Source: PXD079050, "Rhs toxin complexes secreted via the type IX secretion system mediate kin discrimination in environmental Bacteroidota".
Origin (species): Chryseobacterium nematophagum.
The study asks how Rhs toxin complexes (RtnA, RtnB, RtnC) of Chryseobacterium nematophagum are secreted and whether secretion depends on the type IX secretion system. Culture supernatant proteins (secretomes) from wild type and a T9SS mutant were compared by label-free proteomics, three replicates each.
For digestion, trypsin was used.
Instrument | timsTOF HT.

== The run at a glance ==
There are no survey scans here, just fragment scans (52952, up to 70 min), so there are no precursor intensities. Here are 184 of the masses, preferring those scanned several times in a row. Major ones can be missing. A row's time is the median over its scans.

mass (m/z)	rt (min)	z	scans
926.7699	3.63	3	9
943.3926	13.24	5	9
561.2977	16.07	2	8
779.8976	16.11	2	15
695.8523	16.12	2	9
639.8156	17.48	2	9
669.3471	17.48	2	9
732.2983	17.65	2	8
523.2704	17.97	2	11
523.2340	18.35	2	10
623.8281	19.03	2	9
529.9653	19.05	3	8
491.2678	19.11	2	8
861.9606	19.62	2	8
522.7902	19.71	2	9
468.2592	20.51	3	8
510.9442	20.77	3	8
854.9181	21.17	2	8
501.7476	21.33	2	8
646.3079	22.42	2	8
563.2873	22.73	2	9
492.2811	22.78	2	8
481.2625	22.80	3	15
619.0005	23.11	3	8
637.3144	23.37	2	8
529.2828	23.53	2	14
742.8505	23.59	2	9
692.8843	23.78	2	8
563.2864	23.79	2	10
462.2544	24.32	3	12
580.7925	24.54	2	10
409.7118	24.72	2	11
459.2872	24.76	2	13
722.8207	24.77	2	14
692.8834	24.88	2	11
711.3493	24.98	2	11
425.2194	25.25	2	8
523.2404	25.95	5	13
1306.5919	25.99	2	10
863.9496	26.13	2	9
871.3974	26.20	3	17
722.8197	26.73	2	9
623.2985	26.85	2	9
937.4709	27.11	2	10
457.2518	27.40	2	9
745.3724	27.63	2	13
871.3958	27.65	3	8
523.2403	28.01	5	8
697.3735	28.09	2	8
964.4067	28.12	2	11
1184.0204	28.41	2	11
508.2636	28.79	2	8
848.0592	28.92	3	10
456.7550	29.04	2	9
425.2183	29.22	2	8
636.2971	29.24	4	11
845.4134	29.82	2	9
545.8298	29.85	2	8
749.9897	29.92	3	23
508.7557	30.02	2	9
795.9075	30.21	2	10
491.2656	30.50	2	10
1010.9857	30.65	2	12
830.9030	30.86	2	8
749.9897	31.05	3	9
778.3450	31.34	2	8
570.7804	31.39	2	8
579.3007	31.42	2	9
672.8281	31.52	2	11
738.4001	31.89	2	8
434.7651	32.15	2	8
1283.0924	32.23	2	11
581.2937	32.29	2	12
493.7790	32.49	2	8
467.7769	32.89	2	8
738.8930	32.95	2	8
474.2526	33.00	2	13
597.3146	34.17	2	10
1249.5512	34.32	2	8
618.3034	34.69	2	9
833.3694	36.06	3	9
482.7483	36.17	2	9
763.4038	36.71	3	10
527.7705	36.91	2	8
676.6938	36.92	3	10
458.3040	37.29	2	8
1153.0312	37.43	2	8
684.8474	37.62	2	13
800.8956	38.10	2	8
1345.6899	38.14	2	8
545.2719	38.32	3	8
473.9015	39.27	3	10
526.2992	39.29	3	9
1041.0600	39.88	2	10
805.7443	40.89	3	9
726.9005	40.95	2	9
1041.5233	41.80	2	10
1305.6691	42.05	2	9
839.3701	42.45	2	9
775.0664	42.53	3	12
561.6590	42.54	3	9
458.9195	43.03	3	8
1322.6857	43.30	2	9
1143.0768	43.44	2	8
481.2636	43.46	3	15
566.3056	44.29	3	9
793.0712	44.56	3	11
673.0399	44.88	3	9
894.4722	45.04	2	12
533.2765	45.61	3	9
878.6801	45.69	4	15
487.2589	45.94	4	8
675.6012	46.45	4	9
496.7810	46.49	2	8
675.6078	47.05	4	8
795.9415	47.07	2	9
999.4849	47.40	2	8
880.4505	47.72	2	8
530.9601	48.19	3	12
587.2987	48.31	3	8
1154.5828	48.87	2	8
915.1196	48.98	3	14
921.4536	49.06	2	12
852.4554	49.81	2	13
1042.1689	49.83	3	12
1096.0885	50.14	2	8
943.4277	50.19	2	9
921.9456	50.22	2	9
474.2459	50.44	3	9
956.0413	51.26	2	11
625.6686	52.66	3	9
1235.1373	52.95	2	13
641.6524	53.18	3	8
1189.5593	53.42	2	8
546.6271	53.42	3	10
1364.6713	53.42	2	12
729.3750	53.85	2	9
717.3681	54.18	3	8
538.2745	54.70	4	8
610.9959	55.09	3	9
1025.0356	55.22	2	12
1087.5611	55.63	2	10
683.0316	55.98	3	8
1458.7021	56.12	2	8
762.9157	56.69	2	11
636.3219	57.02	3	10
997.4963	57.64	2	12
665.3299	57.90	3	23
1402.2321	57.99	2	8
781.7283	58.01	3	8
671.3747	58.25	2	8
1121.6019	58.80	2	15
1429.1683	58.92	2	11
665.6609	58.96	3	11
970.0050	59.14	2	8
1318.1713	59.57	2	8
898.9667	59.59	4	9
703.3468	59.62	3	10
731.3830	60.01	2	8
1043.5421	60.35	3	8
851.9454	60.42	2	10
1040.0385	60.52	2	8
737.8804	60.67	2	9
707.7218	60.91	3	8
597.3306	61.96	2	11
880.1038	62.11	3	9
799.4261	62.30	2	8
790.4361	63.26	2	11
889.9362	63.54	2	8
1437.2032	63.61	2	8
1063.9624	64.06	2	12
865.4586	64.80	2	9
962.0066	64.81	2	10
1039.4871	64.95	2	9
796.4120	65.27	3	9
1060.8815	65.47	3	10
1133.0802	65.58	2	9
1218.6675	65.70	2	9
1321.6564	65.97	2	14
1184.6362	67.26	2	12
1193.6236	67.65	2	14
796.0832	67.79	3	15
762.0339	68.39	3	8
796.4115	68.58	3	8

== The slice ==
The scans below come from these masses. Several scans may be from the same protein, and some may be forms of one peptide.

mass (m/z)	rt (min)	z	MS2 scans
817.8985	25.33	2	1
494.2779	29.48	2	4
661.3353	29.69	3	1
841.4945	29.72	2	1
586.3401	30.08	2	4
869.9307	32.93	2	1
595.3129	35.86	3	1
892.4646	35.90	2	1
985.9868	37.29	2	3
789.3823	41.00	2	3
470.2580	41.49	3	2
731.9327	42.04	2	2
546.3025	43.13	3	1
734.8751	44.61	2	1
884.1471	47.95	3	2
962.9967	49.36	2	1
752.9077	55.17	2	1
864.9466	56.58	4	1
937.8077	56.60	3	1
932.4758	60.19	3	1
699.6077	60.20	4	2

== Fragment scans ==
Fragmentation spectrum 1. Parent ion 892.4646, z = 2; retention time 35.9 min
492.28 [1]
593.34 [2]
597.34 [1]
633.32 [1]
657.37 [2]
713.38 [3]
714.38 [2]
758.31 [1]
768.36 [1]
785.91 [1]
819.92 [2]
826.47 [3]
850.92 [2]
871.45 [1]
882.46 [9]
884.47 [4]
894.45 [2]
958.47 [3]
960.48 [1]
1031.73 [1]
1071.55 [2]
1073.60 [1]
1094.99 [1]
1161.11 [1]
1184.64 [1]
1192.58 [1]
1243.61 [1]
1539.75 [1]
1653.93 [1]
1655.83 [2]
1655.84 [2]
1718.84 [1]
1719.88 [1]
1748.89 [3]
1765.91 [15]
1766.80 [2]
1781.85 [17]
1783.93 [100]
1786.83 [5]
Matched peaks: {"593.34": "y5", "871.45": "y7 +YD", "958.47": "y8 +S", "1071.55": "y9 +I", "1184.64": "y10 +L", "714.38": "y12^2 +DK", "713.38": "b6", "826.47": "b7 +I", "1783.93": "parent"}
Likeliest peptide: ENLDKLISYDKGNFK [probable]
From: S9 family peptidase (D1632_12775, A0A3M7L6X9)

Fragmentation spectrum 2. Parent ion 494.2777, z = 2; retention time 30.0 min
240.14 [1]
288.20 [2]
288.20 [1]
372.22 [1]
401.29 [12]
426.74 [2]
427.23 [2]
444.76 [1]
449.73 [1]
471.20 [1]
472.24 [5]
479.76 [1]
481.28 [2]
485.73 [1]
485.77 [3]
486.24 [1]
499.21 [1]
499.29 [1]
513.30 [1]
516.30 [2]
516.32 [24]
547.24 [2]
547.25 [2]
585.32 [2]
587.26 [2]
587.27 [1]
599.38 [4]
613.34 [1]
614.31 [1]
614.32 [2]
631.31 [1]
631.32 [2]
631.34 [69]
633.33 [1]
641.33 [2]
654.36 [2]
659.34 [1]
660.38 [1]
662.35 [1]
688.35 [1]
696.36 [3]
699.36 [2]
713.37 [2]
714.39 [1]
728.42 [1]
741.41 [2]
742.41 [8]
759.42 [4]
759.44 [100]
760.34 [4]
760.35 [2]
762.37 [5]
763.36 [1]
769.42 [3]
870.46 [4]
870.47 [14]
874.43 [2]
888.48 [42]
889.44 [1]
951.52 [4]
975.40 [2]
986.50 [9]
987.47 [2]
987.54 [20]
Matched peaks: {"288.20": "y2 +IR", "401.29": "y3 +L", "516.32": "y4 +D", "631.34": "y5 +D", "759.44": "y6 +K", "888.48": "y7 +E", "587.27": "b5", "499.29": "y4-17", "613.34": "y5-18", "614.31": "y5-17", "742.41": "y6-17", "870.47": "y7-18", "485.77": "parent-17^2", "987.54": "parent"}
Likeliest peptide: VEKDDLIR [secure]
From: S9 family peptidase (D1632_12775, A0A3M7L6X9)

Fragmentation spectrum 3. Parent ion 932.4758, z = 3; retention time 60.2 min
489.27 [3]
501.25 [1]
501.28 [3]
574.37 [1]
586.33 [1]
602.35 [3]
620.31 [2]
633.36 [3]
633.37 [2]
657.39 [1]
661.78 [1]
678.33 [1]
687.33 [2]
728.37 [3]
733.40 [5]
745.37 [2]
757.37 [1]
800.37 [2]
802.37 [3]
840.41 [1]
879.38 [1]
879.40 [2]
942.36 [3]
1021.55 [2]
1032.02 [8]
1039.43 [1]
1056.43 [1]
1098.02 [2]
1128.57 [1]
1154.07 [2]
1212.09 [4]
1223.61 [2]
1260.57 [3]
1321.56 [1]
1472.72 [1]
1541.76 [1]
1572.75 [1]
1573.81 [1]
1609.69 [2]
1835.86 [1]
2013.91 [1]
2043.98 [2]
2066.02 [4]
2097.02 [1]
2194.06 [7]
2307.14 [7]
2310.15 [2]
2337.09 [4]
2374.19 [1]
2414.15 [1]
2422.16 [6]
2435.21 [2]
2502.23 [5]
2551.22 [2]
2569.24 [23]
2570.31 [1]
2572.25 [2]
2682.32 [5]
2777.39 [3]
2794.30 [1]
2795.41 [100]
Matched peaks: {"633.36": "y5", "1021.55": "y8 +EMK", "1223.61": "y10 +MA", "1032.02": "y17^2", "2194.06": "y18 +M", "2307.14": "y19 +L", "1154.07": "y19^2", "2422.16": "y20 +D", "2569.24": "y21 +F", "2682.32": "y22 +L", "489.27": "b4", "602.35": "b5 +L", "733.40": "b6 +M", "2502.23": "b21", "2551.22": "y21-18", "2795.41": "parent"}
Likeliest peptide: LLFDLMPQLKEEDMAEMKPIEFK [probable]
From: S9 family peptidase (D1632_12775, A0A3M7L6X9)
Probable co-eluting peptide: NMVTGAAQMDGAILVC(+57.02)AATDGPM(+15.99)PQTR (3+), giving y4 501.28, y6 745.37, b13 1260.57, b15 1472.72

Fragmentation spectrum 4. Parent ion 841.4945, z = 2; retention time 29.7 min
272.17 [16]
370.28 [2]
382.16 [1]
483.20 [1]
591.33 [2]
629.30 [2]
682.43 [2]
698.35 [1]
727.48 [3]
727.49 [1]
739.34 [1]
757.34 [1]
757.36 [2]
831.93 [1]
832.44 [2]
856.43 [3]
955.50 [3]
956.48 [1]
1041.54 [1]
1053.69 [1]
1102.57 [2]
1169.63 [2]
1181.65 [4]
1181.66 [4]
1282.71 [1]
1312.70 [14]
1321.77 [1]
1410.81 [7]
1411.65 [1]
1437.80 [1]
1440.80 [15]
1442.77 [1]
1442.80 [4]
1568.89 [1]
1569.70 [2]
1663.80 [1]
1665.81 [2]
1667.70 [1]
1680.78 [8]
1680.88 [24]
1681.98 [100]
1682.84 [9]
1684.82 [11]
Matched peaks: {"272.17": "y2 +PR", "629.30": "y6", "757.36": "y7 +Q", "856.43": "y8 +V", "955.50": "y9 +V", "1102.57": "y10 +F", "1312.70": "y12 +PL", "1440.80": "y13 +K", "1568.89": "y14 +K", "370.28": "b3 +IKK", "727.48": "b6 +PLF", "1053.69": "b9 +VVQ", "1410.81": "b13", "739.34": "y7-18", "1681.98": "parent"}
Likeliest peptide: IKKPLFVVQGANDPR [secure]
From: S9 family peptidase (D1632_12775, A0A3M7L6X9)

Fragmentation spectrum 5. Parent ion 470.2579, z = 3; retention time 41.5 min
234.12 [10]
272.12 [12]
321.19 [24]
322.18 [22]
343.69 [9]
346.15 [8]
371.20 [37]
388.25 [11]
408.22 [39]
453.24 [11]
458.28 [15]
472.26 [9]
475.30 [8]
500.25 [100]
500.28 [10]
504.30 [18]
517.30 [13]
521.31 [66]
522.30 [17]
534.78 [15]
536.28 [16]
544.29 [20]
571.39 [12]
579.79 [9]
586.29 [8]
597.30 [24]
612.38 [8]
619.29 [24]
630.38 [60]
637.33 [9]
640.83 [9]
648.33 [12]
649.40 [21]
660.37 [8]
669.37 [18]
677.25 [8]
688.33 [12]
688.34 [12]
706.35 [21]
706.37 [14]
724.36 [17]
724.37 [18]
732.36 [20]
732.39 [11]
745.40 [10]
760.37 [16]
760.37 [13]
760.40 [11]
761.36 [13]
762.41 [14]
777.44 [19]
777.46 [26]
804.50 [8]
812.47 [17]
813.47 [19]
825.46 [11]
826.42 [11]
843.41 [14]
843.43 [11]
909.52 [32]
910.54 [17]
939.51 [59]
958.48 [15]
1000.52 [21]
Matched peaks: {"408.22": "y3 +NFK", "521.31": "y4 +I", "649.40": "y5 +K", "812.47": "y6 +Y", "909.52": "y7 +P", "500.25": "b4", "597.30": "b5 +P", "760.37": "b6 +Y", "371.20": "b3-18", "472.26": "a4"}
Likeliest peptide: QIFE(-18.01)PYKINFK [probable]
From: S9 family peptidase (D1632_12775, A0A3M7L6X9)

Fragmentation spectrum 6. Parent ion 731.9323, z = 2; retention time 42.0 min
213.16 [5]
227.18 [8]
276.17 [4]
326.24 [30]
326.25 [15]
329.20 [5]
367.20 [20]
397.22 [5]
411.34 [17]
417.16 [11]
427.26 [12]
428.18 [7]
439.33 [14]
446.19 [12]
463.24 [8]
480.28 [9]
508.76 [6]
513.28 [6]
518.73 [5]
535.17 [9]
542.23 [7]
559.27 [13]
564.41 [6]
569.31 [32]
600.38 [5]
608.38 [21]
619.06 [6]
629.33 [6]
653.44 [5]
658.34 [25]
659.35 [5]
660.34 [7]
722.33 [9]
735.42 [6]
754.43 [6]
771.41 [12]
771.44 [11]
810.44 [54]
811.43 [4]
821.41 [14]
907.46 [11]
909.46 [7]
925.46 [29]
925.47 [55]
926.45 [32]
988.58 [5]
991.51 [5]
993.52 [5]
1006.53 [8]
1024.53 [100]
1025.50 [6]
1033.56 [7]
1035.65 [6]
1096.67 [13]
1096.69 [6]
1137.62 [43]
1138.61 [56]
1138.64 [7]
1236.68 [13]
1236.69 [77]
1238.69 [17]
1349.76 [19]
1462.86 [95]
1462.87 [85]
Matched peaks: {"367.20": "y3 +YGK", "480.28": "y4 +L", "608.38": "y5 +K", "810.44": "y7 +SD", "925.46": "y8 +D", "463.24": "y8^2", "1024.53": "y9 +V", "1137.62": "y10 +I", "569.31": "y10^2", "1236.68": "y11 +V", "1349.76": "y12 +L", "227.18": "b2 +LL", "439.33": "b4 +VI", "1096.67": "b10", "907.46": "y8-18", "1006.53": "y9-18", "1462.86": "parent", "417.16": "internal VDSD", "427.26": "internal VIVD", "446.19": "internal DSDK"}
Likeliest peptide: LLVIVDSDKLYGK [secure]
From: S9 family peptidase (D1632_12775, A0A3M7L6X9)

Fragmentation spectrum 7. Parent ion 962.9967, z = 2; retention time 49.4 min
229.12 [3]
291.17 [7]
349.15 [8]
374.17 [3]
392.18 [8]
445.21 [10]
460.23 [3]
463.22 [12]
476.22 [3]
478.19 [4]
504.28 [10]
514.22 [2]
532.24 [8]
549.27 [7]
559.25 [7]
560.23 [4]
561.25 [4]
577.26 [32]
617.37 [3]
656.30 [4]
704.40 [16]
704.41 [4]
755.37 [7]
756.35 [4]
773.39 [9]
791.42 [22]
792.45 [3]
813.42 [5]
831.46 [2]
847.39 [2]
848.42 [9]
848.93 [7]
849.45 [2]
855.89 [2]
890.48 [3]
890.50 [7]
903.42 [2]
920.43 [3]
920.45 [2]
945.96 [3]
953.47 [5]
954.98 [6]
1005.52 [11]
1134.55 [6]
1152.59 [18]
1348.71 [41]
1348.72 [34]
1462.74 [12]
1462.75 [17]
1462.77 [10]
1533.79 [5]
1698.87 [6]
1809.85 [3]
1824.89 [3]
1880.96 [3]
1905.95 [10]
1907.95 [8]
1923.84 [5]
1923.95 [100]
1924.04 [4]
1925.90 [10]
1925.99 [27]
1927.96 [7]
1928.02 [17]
Matched peaks: {"291.17": "y3 +SGK", "504.28": "y5 +NV", "617.37": "y6 +I", "704.40": "y7 +S", "791.42": "y8 +S", "890.50": "y9 +V", "1005.52": "y10 +D", "1152.59": "y11 +F", "1348.71": "y13 +PV", "1462.75": "y14 +N", "1533.79": "y15 +A", "848.93": "y16^2 +Y", "229.12": "b2 +EV", "392.18": "b3 +Y", "463.22": "b4 +A", "577.26": "b5 +N", "773.39": "b7 +PV", "920.45": "b8 +F", "1134.55": "b10 +DV", "374.17": "b3-18", "445.21": "b4-18", "559.25": "b5-18", "560.23": "b5-17", "656.30": "b6-18", "755.37": "b7-18", "756.35": "b7-17", "903.42": "b8-17", "349.15": "internal YAN"}
Likeliest peptide: EVYANPVFDVSSINVSGK [secure]
From: S9 family peptidase (D1632_12775, A0A3M7L6X9)

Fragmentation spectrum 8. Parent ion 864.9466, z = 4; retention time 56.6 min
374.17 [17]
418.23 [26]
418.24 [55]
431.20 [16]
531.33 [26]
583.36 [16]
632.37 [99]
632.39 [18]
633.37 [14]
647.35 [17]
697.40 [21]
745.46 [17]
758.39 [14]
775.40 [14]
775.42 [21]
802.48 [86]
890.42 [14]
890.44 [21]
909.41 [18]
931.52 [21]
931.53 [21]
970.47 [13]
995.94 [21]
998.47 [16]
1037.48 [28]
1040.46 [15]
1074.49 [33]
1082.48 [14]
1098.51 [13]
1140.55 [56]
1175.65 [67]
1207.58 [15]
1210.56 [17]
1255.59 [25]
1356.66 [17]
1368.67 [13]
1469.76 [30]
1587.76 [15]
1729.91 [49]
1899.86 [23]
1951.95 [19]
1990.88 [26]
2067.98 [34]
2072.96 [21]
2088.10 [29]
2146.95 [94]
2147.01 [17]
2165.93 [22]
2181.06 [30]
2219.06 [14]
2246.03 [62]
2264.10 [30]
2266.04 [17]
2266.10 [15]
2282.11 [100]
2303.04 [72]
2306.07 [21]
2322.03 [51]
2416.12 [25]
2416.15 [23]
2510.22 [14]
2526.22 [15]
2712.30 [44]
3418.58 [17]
Matched peaks: {"418.24": "y4", "531.33": "y5 +L", "632.37": "y6 +T", "745.46": "y7 +I", "802.48": "y8 +G", "931.52": "y9 +E", "1175.65": "y11 +PF", "998.47": "b9", "1140.55": "b11 +AA", "1255.59": "b12 +D", "1368.67": "b13 +I", "2067.98": "b20", "2181.06": "b21 +L", "2282.11": "b22 +T", "2526.22": "b24 +PF", "2712.30": "b26 +EG", "1356.66": "b26^2", "2264.10": "b22-18", "970.47": "a9", "374.17": "internal PFE", "431.20": "internal PFEG"}
Likeliest peptide: GGNENIHLYAADIDGGNLKDLTPFEGITLGSVR [probable]
From: S9 family peptidase (D1632_12775, A0A3M7L6X9)

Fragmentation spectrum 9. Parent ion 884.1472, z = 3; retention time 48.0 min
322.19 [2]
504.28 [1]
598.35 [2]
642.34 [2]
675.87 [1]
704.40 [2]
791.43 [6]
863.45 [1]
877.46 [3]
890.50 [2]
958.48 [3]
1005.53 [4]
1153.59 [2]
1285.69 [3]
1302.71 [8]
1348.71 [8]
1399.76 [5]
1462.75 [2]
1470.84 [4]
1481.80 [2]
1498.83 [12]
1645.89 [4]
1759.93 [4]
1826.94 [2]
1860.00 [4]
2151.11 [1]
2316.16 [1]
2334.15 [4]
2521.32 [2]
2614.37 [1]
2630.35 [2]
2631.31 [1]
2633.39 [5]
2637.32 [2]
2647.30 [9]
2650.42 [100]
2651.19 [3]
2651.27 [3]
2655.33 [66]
Compared with scan 7, the neutral mass is about 725.44 Da heavier. The peaks in common include scan 7's y5, y7, y8, y9, y10, y13 and y14. Shifted by that mass: scan 7's b5 to 1302.71 (b11 here), b7 to 1498.83 (b13 here), b8 to 1645.89 (b14 here), b10 to 1860.00 (b16 here).
Matched peaks: {"504.28": "y5", "704.40": "y7 +SI", "791.43": "y8 +S", "890.50": "y9 +V", "1005.53": "y10 +D", "1348.71": "y13 +PVF", "1462.75": "y14 +N", "598.35": "b5", "1302.71": "b11", "1399.76": "b12 +P", "1498.83": "b13 +V", "1645.89": "b14 +F", "1860.00": "b16 +DV", "1285.69": "b11-17", "1481.80": "b13-17", "1470.84": "a13", "2650.42": "parent"}
Likeliest peptide: KNEIIKEVYANPVFDVSSINVSGK [probable]
From: S9 family peptidase (D1632_12775, A0A3M7L6X9)

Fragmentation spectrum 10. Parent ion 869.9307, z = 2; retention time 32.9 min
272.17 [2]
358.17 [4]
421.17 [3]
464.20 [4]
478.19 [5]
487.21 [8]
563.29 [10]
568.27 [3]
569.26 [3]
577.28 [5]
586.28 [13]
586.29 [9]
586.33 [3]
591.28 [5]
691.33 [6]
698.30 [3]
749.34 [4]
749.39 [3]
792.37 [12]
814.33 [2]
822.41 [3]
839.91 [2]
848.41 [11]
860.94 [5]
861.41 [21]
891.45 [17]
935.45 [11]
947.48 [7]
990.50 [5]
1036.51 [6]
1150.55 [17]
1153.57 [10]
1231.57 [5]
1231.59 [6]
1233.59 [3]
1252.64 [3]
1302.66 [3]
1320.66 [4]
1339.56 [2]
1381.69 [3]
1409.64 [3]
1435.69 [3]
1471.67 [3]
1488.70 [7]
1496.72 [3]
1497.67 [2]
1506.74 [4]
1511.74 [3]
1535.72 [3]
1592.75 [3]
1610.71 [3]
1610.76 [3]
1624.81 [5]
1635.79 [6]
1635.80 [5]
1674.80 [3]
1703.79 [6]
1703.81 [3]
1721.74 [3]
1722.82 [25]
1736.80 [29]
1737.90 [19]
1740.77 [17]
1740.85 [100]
Matched peaks: {"464.20": "y4", "577.28": "y5 +L", "691.33": "y6 +N", "792.37": "y7 +T", "891.45": "y8 +V", "990.50": "y9 +V", "1153.57": "y10 +Y", "1252.64": "y11 +V", "1381.69": "y12 +E", "1496.72": "y13 +D", "1624.81": "y14 +K", "358.17": "b3 +NKD", "487.21": "b4 +E", "586.28": "b5 +V", "749.34": "b6 +Y", "848.41": "b7 +V", "947.48": "b8 +V", "1592.75": "b14", "568.27": "b5-18", "569.26": "b5-17", "860.94": "parent-18^2", "861.41": "parent-17^2"}
Likeliest peptide: NKDEVYVVTNLDSDK [secure]
From: S9 family peptidase (D1632_12775, A0A3M7L6X9)

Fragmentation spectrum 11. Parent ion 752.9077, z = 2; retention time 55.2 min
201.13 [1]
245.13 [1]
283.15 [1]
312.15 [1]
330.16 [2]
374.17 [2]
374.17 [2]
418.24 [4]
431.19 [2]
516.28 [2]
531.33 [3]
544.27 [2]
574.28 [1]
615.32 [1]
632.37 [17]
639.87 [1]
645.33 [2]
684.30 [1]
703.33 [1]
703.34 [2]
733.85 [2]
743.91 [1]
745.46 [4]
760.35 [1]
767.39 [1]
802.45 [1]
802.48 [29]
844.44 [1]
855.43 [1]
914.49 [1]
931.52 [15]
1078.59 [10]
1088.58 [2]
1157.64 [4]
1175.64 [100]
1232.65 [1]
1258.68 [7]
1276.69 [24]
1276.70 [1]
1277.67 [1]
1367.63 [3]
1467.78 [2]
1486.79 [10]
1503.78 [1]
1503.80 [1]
Relative to scan 8, the neutral mass is about 1951.96 Da lighter. Shared peaks include that scan's y4, y5, y6, y7, y8, y9 and y11. Shifted by that mass: that scan's b26 to 760.35 (b7 here).
Matched peaks: {"418.24": "y4", "531.33": "y5 +L", "632.37": "y6 +T", "745.46": "y7 +I", "802.48": "y8 +G", "931.52": "y9 +E", "1078.59": "y10 +F", "1175.64": "y11 +P", "1276.69": "y12 +T", "330.16": "b3 +DLT", "574.28": "b5 +PF", "703.33": "b6 +E", "760.35": "b7 +G", "914.49": "y9-17", "1157.64": "y11-18", "1258.68": "y12-18", "312.15": "b3-18", "855.43": "b8-18", "201.13": "a2", "245.13": "internal PF", "374.17": "internal PFE", "431.19": "internal PFEG", "544.27": "internal PFEGI", "645.33": "internal PFEGIT"}
Likeliest peptide: DLTPFEGITLGSVR [secure]
From: S9 family peptidase (D1632_12775, A0A3M7L6X9)

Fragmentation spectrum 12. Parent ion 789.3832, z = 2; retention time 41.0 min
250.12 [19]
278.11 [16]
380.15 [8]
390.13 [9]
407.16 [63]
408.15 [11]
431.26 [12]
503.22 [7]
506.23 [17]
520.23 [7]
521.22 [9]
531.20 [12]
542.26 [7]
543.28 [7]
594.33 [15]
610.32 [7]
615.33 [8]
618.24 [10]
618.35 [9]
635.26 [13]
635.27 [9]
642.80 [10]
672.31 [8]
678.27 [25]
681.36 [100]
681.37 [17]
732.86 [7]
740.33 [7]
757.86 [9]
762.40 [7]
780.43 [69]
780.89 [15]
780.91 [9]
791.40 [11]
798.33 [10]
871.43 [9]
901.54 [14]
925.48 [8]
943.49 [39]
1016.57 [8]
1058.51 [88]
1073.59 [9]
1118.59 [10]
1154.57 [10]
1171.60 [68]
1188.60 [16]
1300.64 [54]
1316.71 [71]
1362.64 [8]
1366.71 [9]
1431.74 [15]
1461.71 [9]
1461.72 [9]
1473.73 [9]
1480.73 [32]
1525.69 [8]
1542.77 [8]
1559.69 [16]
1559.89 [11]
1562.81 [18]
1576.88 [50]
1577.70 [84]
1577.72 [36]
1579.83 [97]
Matched peaks: {"431.26": "y4", "594.33": "y5 +Y", "681.36": "y6 +S", "780.43": "y7 +V", "943.49": "y8 +Y", "1058.51": "y9 +D", "1171.60": "y10 +L", "1300.64": "y11 +E", "278.11": "b2 +NY", "407.16": "b3 +E", "635.26": "b5 +LD", "798.33": "b6 +Y", "925.48": "y8-18", "1154.57": "y10-17", "390.13": "b3-17", "503.22": "b4-17", "618.24": "b5-17", "250.12": "a2", "521.22": "internal YELD"}
Likeliest peptide: NYELDYVSYNGIK [secure]
From: S9 family peptidase (D1632_12775, A0A3M7L6X9)

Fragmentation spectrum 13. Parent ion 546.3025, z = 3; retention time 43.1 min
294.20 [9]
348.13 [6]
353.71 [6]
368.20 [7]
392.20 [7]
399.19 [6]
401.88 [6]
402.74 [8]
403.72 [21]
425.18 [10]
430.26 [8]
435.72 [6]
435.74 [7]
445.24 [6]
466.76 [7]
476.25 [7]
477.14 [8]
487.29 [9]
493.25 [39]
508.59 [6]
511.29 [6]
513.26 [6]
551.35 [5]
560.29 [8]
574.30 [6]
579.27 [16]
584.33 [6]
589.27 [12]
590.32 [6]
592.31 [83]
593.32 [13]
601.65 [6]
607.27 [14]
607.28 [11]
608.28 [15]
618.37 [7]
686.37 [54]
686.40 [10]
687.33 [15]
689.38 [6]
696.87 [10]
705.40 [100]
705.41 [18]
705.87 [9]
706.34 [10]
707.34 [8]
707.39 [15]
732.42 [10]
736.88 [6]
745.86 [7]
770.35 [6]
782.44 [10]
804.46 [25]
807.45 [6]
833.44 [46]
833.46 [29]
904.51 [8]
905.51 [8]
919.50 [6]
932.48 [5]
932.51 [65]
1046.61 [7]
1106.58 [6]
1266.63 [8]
Matched peaks: {"392.20": "y3 +MNK", "493.25": "y4 +T", "592.31": "y5 +V", "705.40": "y6 +I", "804.46": "y7 +V", "402.74": "y7^2", "705.87": "y12^2", "686.37": "b6", "833.44": "b7 +F", "932.51": "b8 +V", "466.76": "b8^2", "574.30": "y5-18"}
Likeliest peptide: LIKDTDFVIVTMNK [secure]
From: S9 family peptidase (D1632_12775, A0A3M7L6X9)

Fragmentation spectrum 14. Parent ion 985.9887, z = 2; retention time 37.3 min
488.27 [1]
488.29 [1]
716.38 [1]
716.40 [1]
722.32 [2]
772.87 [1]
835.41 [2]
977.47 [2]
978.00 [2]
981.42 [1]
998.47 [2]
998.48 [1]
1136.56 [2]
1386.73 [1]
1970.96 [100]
Matched peaks: {"488.29": "y5", "716.40": "y7 +ID", "1136.56": "y11", "722.32": "b7", "835.41": "b8 +L", "998.47": "b9 +Y", "977.47": "parent-17^2", "1970.96": "parent"}
Likeliest peptide: GGNENIHLYAADIDGGNLK [probable]
From: S9 family peptidase (D1632_12775, A0A3M7L6X9)

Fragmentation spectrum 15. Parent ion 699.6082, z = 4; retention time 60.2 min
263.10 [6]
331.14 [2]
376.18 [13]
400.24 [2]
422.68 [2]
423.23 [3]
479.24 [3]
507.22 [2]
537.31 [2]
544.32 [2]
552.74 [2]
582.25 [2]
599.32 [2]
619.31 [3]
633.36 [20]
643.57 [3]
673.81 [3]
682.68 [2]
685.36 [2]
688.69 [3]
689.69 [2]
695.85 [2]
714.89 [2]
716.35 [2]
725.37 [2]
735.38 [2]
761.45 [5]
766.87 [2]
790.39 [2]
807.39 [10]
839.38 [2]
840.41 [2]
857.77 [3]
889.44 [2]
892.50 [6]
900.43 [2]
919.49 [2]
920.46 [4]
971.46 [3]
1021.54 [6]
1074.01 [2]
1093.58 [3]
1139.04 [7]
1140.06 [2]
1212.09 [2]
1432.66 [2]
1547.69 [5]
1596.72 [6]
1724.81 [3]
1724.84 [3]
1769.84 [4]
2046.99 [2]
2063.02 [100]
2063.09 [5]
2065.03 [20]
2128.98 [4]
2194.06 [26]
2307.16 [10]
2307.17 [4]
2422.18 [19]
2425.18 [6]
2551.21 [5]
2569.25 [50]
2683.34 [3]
The same neutral mass as scan 3, at another charge and at about the same time. Shared peaks include that scan's y5, y8, y18, y19, y20 and y21.
Matched peaks: {"423.23": "y3 +EFK", "633.36": "y5 +PI", "761.45": "y6 +K", "892.50": "y7 +M", "1021.54": "y8 +E", "1596.72": "y13", "1724.81": "y14 +K", "2063.02": "y17 +PQL", "2194.06": "y18 +M", "2307.16": "y19 +L", "2422.18": "y20 +D", "2569.25": "y21 +F", "2551.21": "y21-18", "263.10": "internal FD", "376.18": "internal LFD"}
Likeliest peptide: LLFDLMPQLKEEDMAEMKPIEFK [secure]
From: S9 family peptidase (D1632_12775, A0A3M7L6X9)

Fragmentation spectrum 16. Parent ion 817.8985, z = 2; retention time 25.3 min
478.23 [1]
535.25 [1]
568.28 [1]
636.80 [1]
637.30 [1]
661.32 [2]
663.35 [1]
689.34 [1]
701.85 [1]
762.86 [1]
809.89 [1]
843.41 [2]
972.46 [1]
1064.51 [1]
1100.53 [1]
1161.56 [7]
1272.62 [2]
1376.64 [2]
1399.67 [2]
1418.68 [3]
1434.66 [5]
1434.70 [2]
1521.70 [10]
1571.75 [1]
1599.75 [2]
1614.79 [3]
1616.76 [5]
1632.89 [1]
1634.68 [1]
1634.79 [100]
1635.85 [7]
Matched peaks: {"568.28": "y5", "843.41": "y7 +FQ", "972.46": "y8 +E", "1100.53": "y9 +K", "689.34": "y12^2 +GYG", "1434.66": "y13 +G", "1521.70": "y14 +S", "478.23": "b5", "535.25": "b6 +G", "663.35": "b7 +K", "1634.79": "parent"}
Likeliest peptide: ISGGYGKEFQNSGYK [probable]
From: S9 family peptidase (D1632_12775, A0A3M7L6X9)

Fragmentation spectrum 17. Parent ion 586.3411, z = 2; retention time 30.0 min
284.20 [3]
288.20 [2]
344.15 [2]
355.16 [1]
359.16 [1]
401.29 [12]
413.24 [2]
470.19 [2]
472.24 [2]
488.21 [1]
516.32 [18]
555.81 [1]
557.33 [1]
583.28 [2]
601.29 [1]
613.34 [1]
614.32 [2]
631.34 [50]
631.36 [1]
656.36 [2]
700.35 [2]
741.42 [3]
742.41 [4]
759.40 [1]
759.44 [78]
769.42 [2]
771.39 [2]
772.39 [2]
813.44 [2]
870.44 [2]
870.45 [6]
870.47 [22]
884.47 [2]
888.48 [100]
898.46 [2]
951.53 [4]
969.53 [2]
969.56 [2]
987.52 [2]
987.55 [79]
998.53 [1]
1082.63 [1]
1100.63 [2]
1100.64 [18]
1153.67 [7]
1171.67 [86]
Compared with scan 2, the neutral mass is about 184.13 Da heavier. Recurring here: scan 2's y2, y3, y4, y5, y6 and y7. Shifted by that mass: that scan's b5 to 771.39 (b7 here).
Matched peaks: {"288.20": "y2 +IR", "401.29": "y3 +L", "516.32": "y4 +D", "631.34": "y5 +D", "759.44": "y6 +K", "888.48": "y7 +E", "987.55": "y8 +V", "1100.63": "y9 +L", "284.20": "b3 +ALV", "413.24": "b4 +E", "656.36": "b6 +KD", "771.39": "b7 +D", "884.47": "b8 +L", "613.34": "y5-18", "614.32": "y5-17", "741.42": "y6-18", "742.41": "y6-17", "870.47": "y7-18", "969.53": "y8-18", "1082.63": "y9-18", "1171.67": "parent", "344.15": "internal DDL", "472.24": "internal VEKD"}
Likeliest peptide: ALVEKDDLIR [secure]
From: S9 family peptidase (D1632_12775, A0A3M7L6X9)

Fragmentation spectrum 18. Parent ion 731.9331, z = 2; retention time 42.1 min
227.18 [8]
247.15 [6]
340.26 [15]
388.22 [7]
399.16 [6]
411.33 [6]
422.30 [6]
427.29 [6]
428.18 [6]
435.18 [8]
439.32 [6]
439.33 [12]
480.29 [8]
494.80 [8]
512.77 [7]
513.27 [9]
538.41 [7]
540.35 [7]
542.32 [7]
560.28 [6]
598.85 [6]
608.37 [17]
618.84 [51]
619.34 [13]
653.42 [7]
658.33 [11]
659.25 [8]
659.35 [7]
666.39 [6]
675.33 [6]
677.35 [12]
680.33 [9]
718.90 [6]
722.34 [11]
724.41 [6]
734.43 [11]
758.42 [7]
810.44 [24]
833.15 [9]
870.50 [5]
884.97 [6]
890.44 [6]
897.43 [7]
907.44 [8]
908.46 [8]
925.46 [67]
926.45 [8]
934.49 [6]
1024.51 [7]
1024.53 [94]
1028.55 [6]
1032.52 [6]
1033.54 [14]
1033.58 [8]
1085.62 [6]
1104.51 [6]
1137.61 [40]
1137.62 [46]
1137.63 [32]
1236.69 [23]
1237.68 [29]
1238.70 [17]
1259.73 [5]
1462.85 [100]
Same precursor as scan 6 and at about the same time. Recurring here: that scan's b2, b4, y5, y7, y8, y9, y10 and y11.
Matched peaks: {"608.37": "y5", "810.44": "y7 +SD", "925.46": "y8 +D", "1024.53": "y9 +V", "512.77": "y9^2", "1137.62": "y10 +I", "1236.69": "y11 +V", "618.84": "y11^2", "227.18": "b2 +LL", "439.33": "b4 +VI", "538.41": "b5 +V", "653.42": "b6 +D", "1259.73": "b11", "907.44": "y8-18", "666.39": "y12-18^2", "411.33": "a4", "1462.85": "parent", "513.27": "y9^2 isotope"}
Likeliest peptide: LLVIVDSDKLYGK [secure]
From: S9 family peptidase (D1632_12775, A0A3M7L6X9)

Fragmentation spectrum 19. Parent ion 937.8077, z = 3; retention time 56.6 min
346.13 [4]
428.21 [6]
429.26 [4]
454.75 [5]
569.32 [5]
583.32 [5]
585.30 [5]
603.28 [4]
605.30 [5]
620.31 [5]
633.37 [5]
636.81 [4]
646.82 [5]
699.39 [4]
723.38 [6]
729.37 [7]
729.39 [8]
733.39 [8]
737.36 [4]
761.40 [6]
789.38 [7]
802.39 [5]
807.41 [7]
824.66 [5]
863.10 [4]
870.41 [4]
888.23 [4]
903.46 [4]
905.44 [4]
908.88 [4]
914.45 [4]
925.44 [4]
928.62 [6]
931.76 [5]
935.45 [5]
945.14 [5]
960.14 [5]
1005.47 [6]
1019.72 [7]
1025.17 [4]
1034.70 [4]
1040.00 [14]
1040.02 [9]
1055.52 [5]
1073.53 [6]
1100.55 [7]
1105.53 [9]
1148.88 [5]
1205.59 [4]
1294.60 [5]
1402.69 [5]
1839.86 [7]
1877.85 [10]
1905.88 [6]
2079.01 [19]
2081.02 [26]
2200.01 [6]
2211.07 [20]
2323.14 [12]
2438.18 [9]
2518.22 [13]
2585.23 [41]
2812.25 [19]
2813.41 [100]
Against scan 3, this peptide measures about 16.00 Da heavier. Recurring here: that scan's b6 and y5. Shifted by that mass, divided by the ion's charge: that scan's b21 to 2518.22, y17^2 to 1040.02, y19 to 2323.14, y20 to 2438.18, y21 to 2585.23.
Matched peaks: {"633.37": "y5", "454.75": "y7^2 +M(+15.99)K", "620.31": "y10^2 +MAE", "2079.01": "y17", "1040.02": "y17^2", "1105.53": "y18^2 +M", "2323.14": "y19 +L", "2438.18": "y20 +D", "2585.23": "y21 +F", "733.39": "b6", "729.39": "b12^2", "2518.22": "b21", "1073.53": "y18-64^2"}
Likeliest peptide: LLFDLMPQLKEEDMAEM(+15.99)KPIEFK [favoured]; or LLFDLMPQLKEEDM(+15.99)AEMKPIEFK [outside chance]
Localization is not certain.
From: S9 family peptidase (D1632_12775, A0A3M7L6X9)

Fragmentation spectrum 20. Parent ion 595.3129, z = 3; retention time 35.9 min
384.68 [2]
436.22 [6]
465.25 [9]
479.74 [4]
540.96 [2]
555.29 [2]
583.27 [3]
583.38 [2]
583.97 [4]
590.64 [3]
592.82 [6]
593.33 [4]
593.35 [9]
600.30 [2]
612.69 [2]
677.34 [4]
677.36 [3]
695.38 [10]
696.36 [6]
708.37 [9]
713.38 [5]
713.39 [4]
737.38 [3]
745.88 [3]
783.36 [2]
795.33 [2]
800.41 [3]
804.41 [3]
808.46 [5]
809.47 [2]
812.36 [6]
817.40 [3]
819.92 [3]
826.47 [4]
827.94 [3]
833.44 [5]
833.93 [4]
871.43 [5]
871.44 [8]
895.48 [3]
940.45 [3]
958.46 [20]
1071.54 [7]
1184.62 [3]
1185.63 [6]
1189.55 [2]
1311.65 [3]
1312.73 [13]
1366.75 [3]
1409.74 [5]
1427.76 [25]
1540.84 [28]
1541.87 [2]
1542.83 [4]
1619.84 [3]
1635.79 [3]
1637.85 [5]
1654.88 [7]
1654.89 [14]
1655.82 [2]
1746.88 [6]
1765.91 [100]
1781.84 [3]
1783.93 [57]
Same neutral mass as scan 1, in a different charge state and at about the same time. The peaks in common include that scan's b6, b7, y5, y7, y8, y9 and y10.
Matched peaks: {"465.25": "y4", "593.35": "y5 +K", "708.37": "y6 +D", "871.43": "y7 +Y", "436.22": "y7^2", "958.46": "y8 +S", "479.74": "y8^2", "1071.54": "y9 +I", "1184.62": "y10 +L", "592.82": "y10^2", "1312.73": "y11 +K", "1427.76": "y12 +D", "1540.84": "y13 +L", "1654.88": "y14 +N", "827.94": "y14^2", "600.30": "b5", "713.38": "b6 +L", "826.47": "b7 +I", "745.88": "b13^2", "1637.85": "b14 +F", "940.45": "y8-18", "1409.74": "y12-18", "583.27": "b5-17", "695.38": "b6-18", "696.36": "b6-17", "808.46": "b7-18", "895.48": "b8-18", "1619.84": "b14-18", "1783.93": "parent"}
Likeliest peptide: ENLDKLISYDKGNFK [secure]
From: S9 family peptidase (D1632_12775, A0A3M7L6X9)

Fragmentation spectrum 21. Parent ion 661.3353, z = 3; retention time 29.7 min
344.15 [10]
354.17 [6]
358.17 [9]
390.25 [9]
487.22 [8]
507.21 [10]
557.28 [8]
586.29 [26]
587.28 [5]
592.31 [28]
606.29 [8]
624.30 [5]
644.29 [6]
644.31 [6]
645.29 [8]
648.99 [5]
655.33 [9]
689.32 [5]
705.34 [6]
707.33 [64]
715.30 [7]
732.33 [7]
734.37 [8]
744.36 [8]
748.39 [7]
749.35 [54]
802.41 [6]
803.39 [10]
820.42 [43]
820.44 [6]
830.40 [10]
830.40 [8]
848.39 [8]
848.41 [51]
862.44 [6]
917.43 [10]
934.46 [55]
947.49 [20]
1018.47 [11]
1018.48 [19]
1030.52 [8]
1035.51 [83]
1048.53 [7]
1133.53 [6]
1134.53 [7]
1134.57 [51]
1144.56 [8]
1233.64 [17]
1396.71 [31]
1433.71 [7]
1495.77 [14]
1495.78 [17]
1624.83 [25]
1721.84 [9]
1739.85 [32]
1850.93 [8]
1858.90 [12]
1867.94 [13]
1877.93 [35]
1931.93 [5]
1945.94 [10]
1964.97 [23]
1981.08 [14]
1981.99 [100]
Compared with scan 10, this peptide measures about 243.14 Da heavier. Recurring here: that scan's b3, b4, b5, b6, b7 and b8. Shifted by that mass: scan 10's y4 to 707.33 (y6 here), y5 to 820.42 (y7 here), y6 to 934.46 (y8 here), y7 to 1035.51 (y9 here), y8 to 1134.57 (y10 here).
Matched peaks: {"390.25": "y3 +KSR", "592.31": "y5 +SD", "707.33": "y6 +D", "354.17": "y6^2", "820.42": "y7 +L", "934.46": "y8 +N", "1035.51": "y9 +T", "1134.57": "y10 +V", "1233.64": "y11 +V", "1396.71": "y12 +Y", "1495.77": "y13 +V", "748.39": "y13^2", "1624.83": "y14 +E", "1739.85": "y15 +D", "1867.94": "y16 +K", "358.17": "b3 +NKD", "487.22": "b4 +E", "586.29": "b5 +V", "749.35": "b6 +Y", "848.41": "b7 +V", "947.49": "b8 +V", "1048.53": "b9 +T", "689.32": "y6-18", "802.41": "y7-18", "803.39": "y7-17", "917.43": "y8-17", "1018.48": "y9-17", "1721.84": "y15-18", "1850.93": "y16-17", "732.33": "b6-17", "830.40": "b7-18", "1030.52": "b9-18", "1144.56": "b10-18", "655.33": "parent-18^3", "1981.99": "parent", "507.21": "internal DEVY"}
Likeliest peptide: NKDEVYVVTNLDSDKSR [secure]
From: S9 family peptidase (D1632_12775, A0A3M7L6X9)

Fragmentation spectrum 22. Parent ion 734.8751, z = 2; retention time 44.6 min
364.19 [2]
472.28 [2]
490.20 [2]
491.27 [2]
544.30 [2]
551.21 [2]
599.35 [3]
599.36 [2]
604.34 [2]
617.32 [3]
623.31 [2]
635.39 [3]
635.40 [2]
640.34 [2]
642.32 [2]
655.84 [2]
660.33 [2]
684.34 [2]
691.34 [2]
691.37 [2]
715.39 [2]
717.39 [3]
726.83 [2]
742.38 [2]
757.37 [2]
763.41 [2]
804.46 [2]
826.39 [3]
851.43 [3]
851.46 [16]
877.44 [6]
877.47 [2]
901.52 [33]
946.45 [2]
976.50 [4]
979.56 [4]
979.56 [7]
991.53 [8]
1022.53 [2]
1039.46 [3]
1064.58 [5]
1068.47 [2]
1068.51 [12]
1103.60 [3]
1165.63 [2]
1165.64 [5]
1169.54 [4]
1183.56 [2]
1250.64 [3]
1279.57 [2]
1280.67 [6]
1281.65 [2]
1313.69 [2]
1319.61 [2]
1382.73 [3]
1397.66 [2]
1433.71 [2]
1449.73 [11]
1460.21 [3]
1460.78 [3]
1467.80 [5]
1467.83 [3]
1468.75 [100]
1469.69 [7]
Matched peaks: {"635.39": "y5", "851.46": "y7 +DT", "979.56": "y8 +K", "1165.63": "y9 +W", "1280.67": "y10 +D", "691.37": "y11^2 +T", "490.20": "b4", "1068.47": "b9", "1468.75": "parent"}
Likeliest peptide: STDWKDTFSIIR [probable]
From: S9 family peptidase (D1632_12775, A0A3M7L6X9)

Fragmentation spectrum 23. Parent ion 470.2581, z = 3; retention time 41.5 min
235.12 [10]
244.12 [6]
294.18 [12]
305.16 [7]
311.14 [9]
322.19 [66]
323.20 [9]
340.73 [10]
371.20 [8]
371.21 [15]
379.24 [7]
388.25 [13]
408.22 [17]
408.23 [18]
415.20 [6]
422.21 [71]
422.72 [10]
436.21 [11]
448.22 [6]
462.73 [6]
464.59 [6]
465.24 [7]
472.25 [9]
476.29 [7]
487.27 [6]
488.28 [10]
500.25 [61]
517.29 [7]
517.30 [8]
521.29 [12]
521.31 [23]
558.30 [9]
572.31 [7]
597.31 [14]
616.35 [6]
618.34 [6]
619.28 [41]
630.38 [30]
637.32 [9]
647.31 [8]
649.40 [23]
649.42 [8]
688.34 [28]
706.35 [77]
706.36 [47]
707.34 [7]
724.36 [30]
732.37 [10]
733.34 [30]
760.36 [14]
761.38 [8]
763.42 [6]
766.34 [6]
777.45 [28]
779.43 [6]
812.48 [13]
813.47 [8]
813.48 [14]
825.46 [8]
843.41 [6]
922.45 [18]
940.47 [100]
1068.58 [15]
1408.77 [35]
Same precursor as scan 5 and at about the same time. The peaks in common include scan 5's b4, b5, b6, y3, y4, y5 and y6.
Matched peaks: {"294.18": "y2 +FK", "408.23": "y3 +N", "521.31": "y4 +I", "649.40": "y5 +K", "812.48": "y6 +Y", "500.25": "b4", "597.31": "b5 +P", "760.36": "b6 +Y", "558.30": "b9^2 +KIN", "371.21": "b3-18", "472.25": "a4", "732.37": "a6", "464.59": "parent-17^3", "1408.77": "parent"}
Likeliest peptide: QIFE(-18.01)PYKINFK [probable]
From: S9 family peptidase (D1632_12775, A0A3M7L6X9)

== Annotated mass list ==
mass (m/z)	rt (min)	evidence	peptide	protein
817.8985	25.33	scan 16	ISGGYGKEFQNSGYK	S9 family peptidase (A0A3M7L6X9)
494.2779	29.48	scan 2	VEKDDLIR	S9 family peptidase (A0A3M7L6X9)
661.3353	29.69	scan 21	NKDEVYVVTNLDSDKSR	S9 family peptidase (A0A3M7L6X9)
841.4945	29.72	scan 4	IKKPLFVVQGANDPR	S9 family peptidase (A0A3M7L6X9)
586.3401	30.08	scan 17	ALVEKDDLIR	S9 family peptidase (A0A3M7L6X9)
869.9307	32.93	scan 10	NKDEVYVVTNLDSDK	S9 family peptidase (A0A3M7L6X9)
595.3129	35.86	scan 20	ENLDKLISYDKGNFK	S9 family peptidase (A0A3M7L6X9)
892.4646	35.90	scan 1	ENLDKLISYDKGNFK	S9 family peptidase (A0A3M7L6X9)
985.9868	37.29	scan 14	GGNENIHLYAADIDGGNLK	S9 family peptidase (A0A3M7L6X9)
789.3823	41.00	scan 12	NYELDYVSYNGIK	S9 family peptidase (A0A3M7L6X9)
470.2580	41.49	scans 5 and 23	QIFE(-18.01)PYKINFK	S9 family peptidase (A0A3M7L6X9)
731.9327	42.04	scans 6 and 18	LLVIVDSDKLYGK	S9 family peptidase (A0A3M7L6X9)
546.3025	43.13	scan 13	LIKDTDFVIVTMNK	S9 family peptidase (A0A3M7L6X9)
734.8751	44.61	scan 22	STDWKDTFSIIR	S9 family peptidase (A0A3M7L6X9)
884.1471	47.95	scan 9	KNEIIKEVYANPVFDVSSINVSGK	S9 family peptidase (A0A3M7L6X9)
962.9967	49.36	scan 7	EVYANPVFDVSSINVSGK	S9 family peptidase (A0A3M7L6X9)
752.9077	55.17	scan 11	DLTPFEGITLGSVR	S9 family peptidase (A0A3M7L6X9)
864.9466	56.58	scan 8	GGNENIHLYAADIDGGNLKDLTPFEGITLGSVR	S9 family peptidase (A0A3M7L6X9)
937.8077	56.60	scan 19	LLFDLMPQLKEEDMAEM(+15.99)KPIEFK (site uncertain)	S9 family peptidase (A0A3M7L6X9)
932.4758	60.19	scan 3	LLFDLMPQLKEEDMAEMKPIEFK	S9 family peptidase (A0A3M7L6X9)
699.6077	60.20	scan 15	LLFDLMPQLKEEDMAEMKPIEFK	S9 family peptidase (A0A3M7L6X9)

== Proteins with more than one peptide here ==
- Scans 1, 2, 3, 4, 5, 6, 7, 8, 9, 10, 11, 12, 13, 14, 15, 16, 17, 18, 19, 20, 21, 22 and 23: 18 peptides of S9 family peptidase (D1632_12775, A0A3M7L6X9). These scans cover residues 41-55, 105-114, 131-177, 181-191, 248-259, 266-282, 290-313, 316-328, 366-378, 391-413, 476-490 and 599-613 of its 668 residues.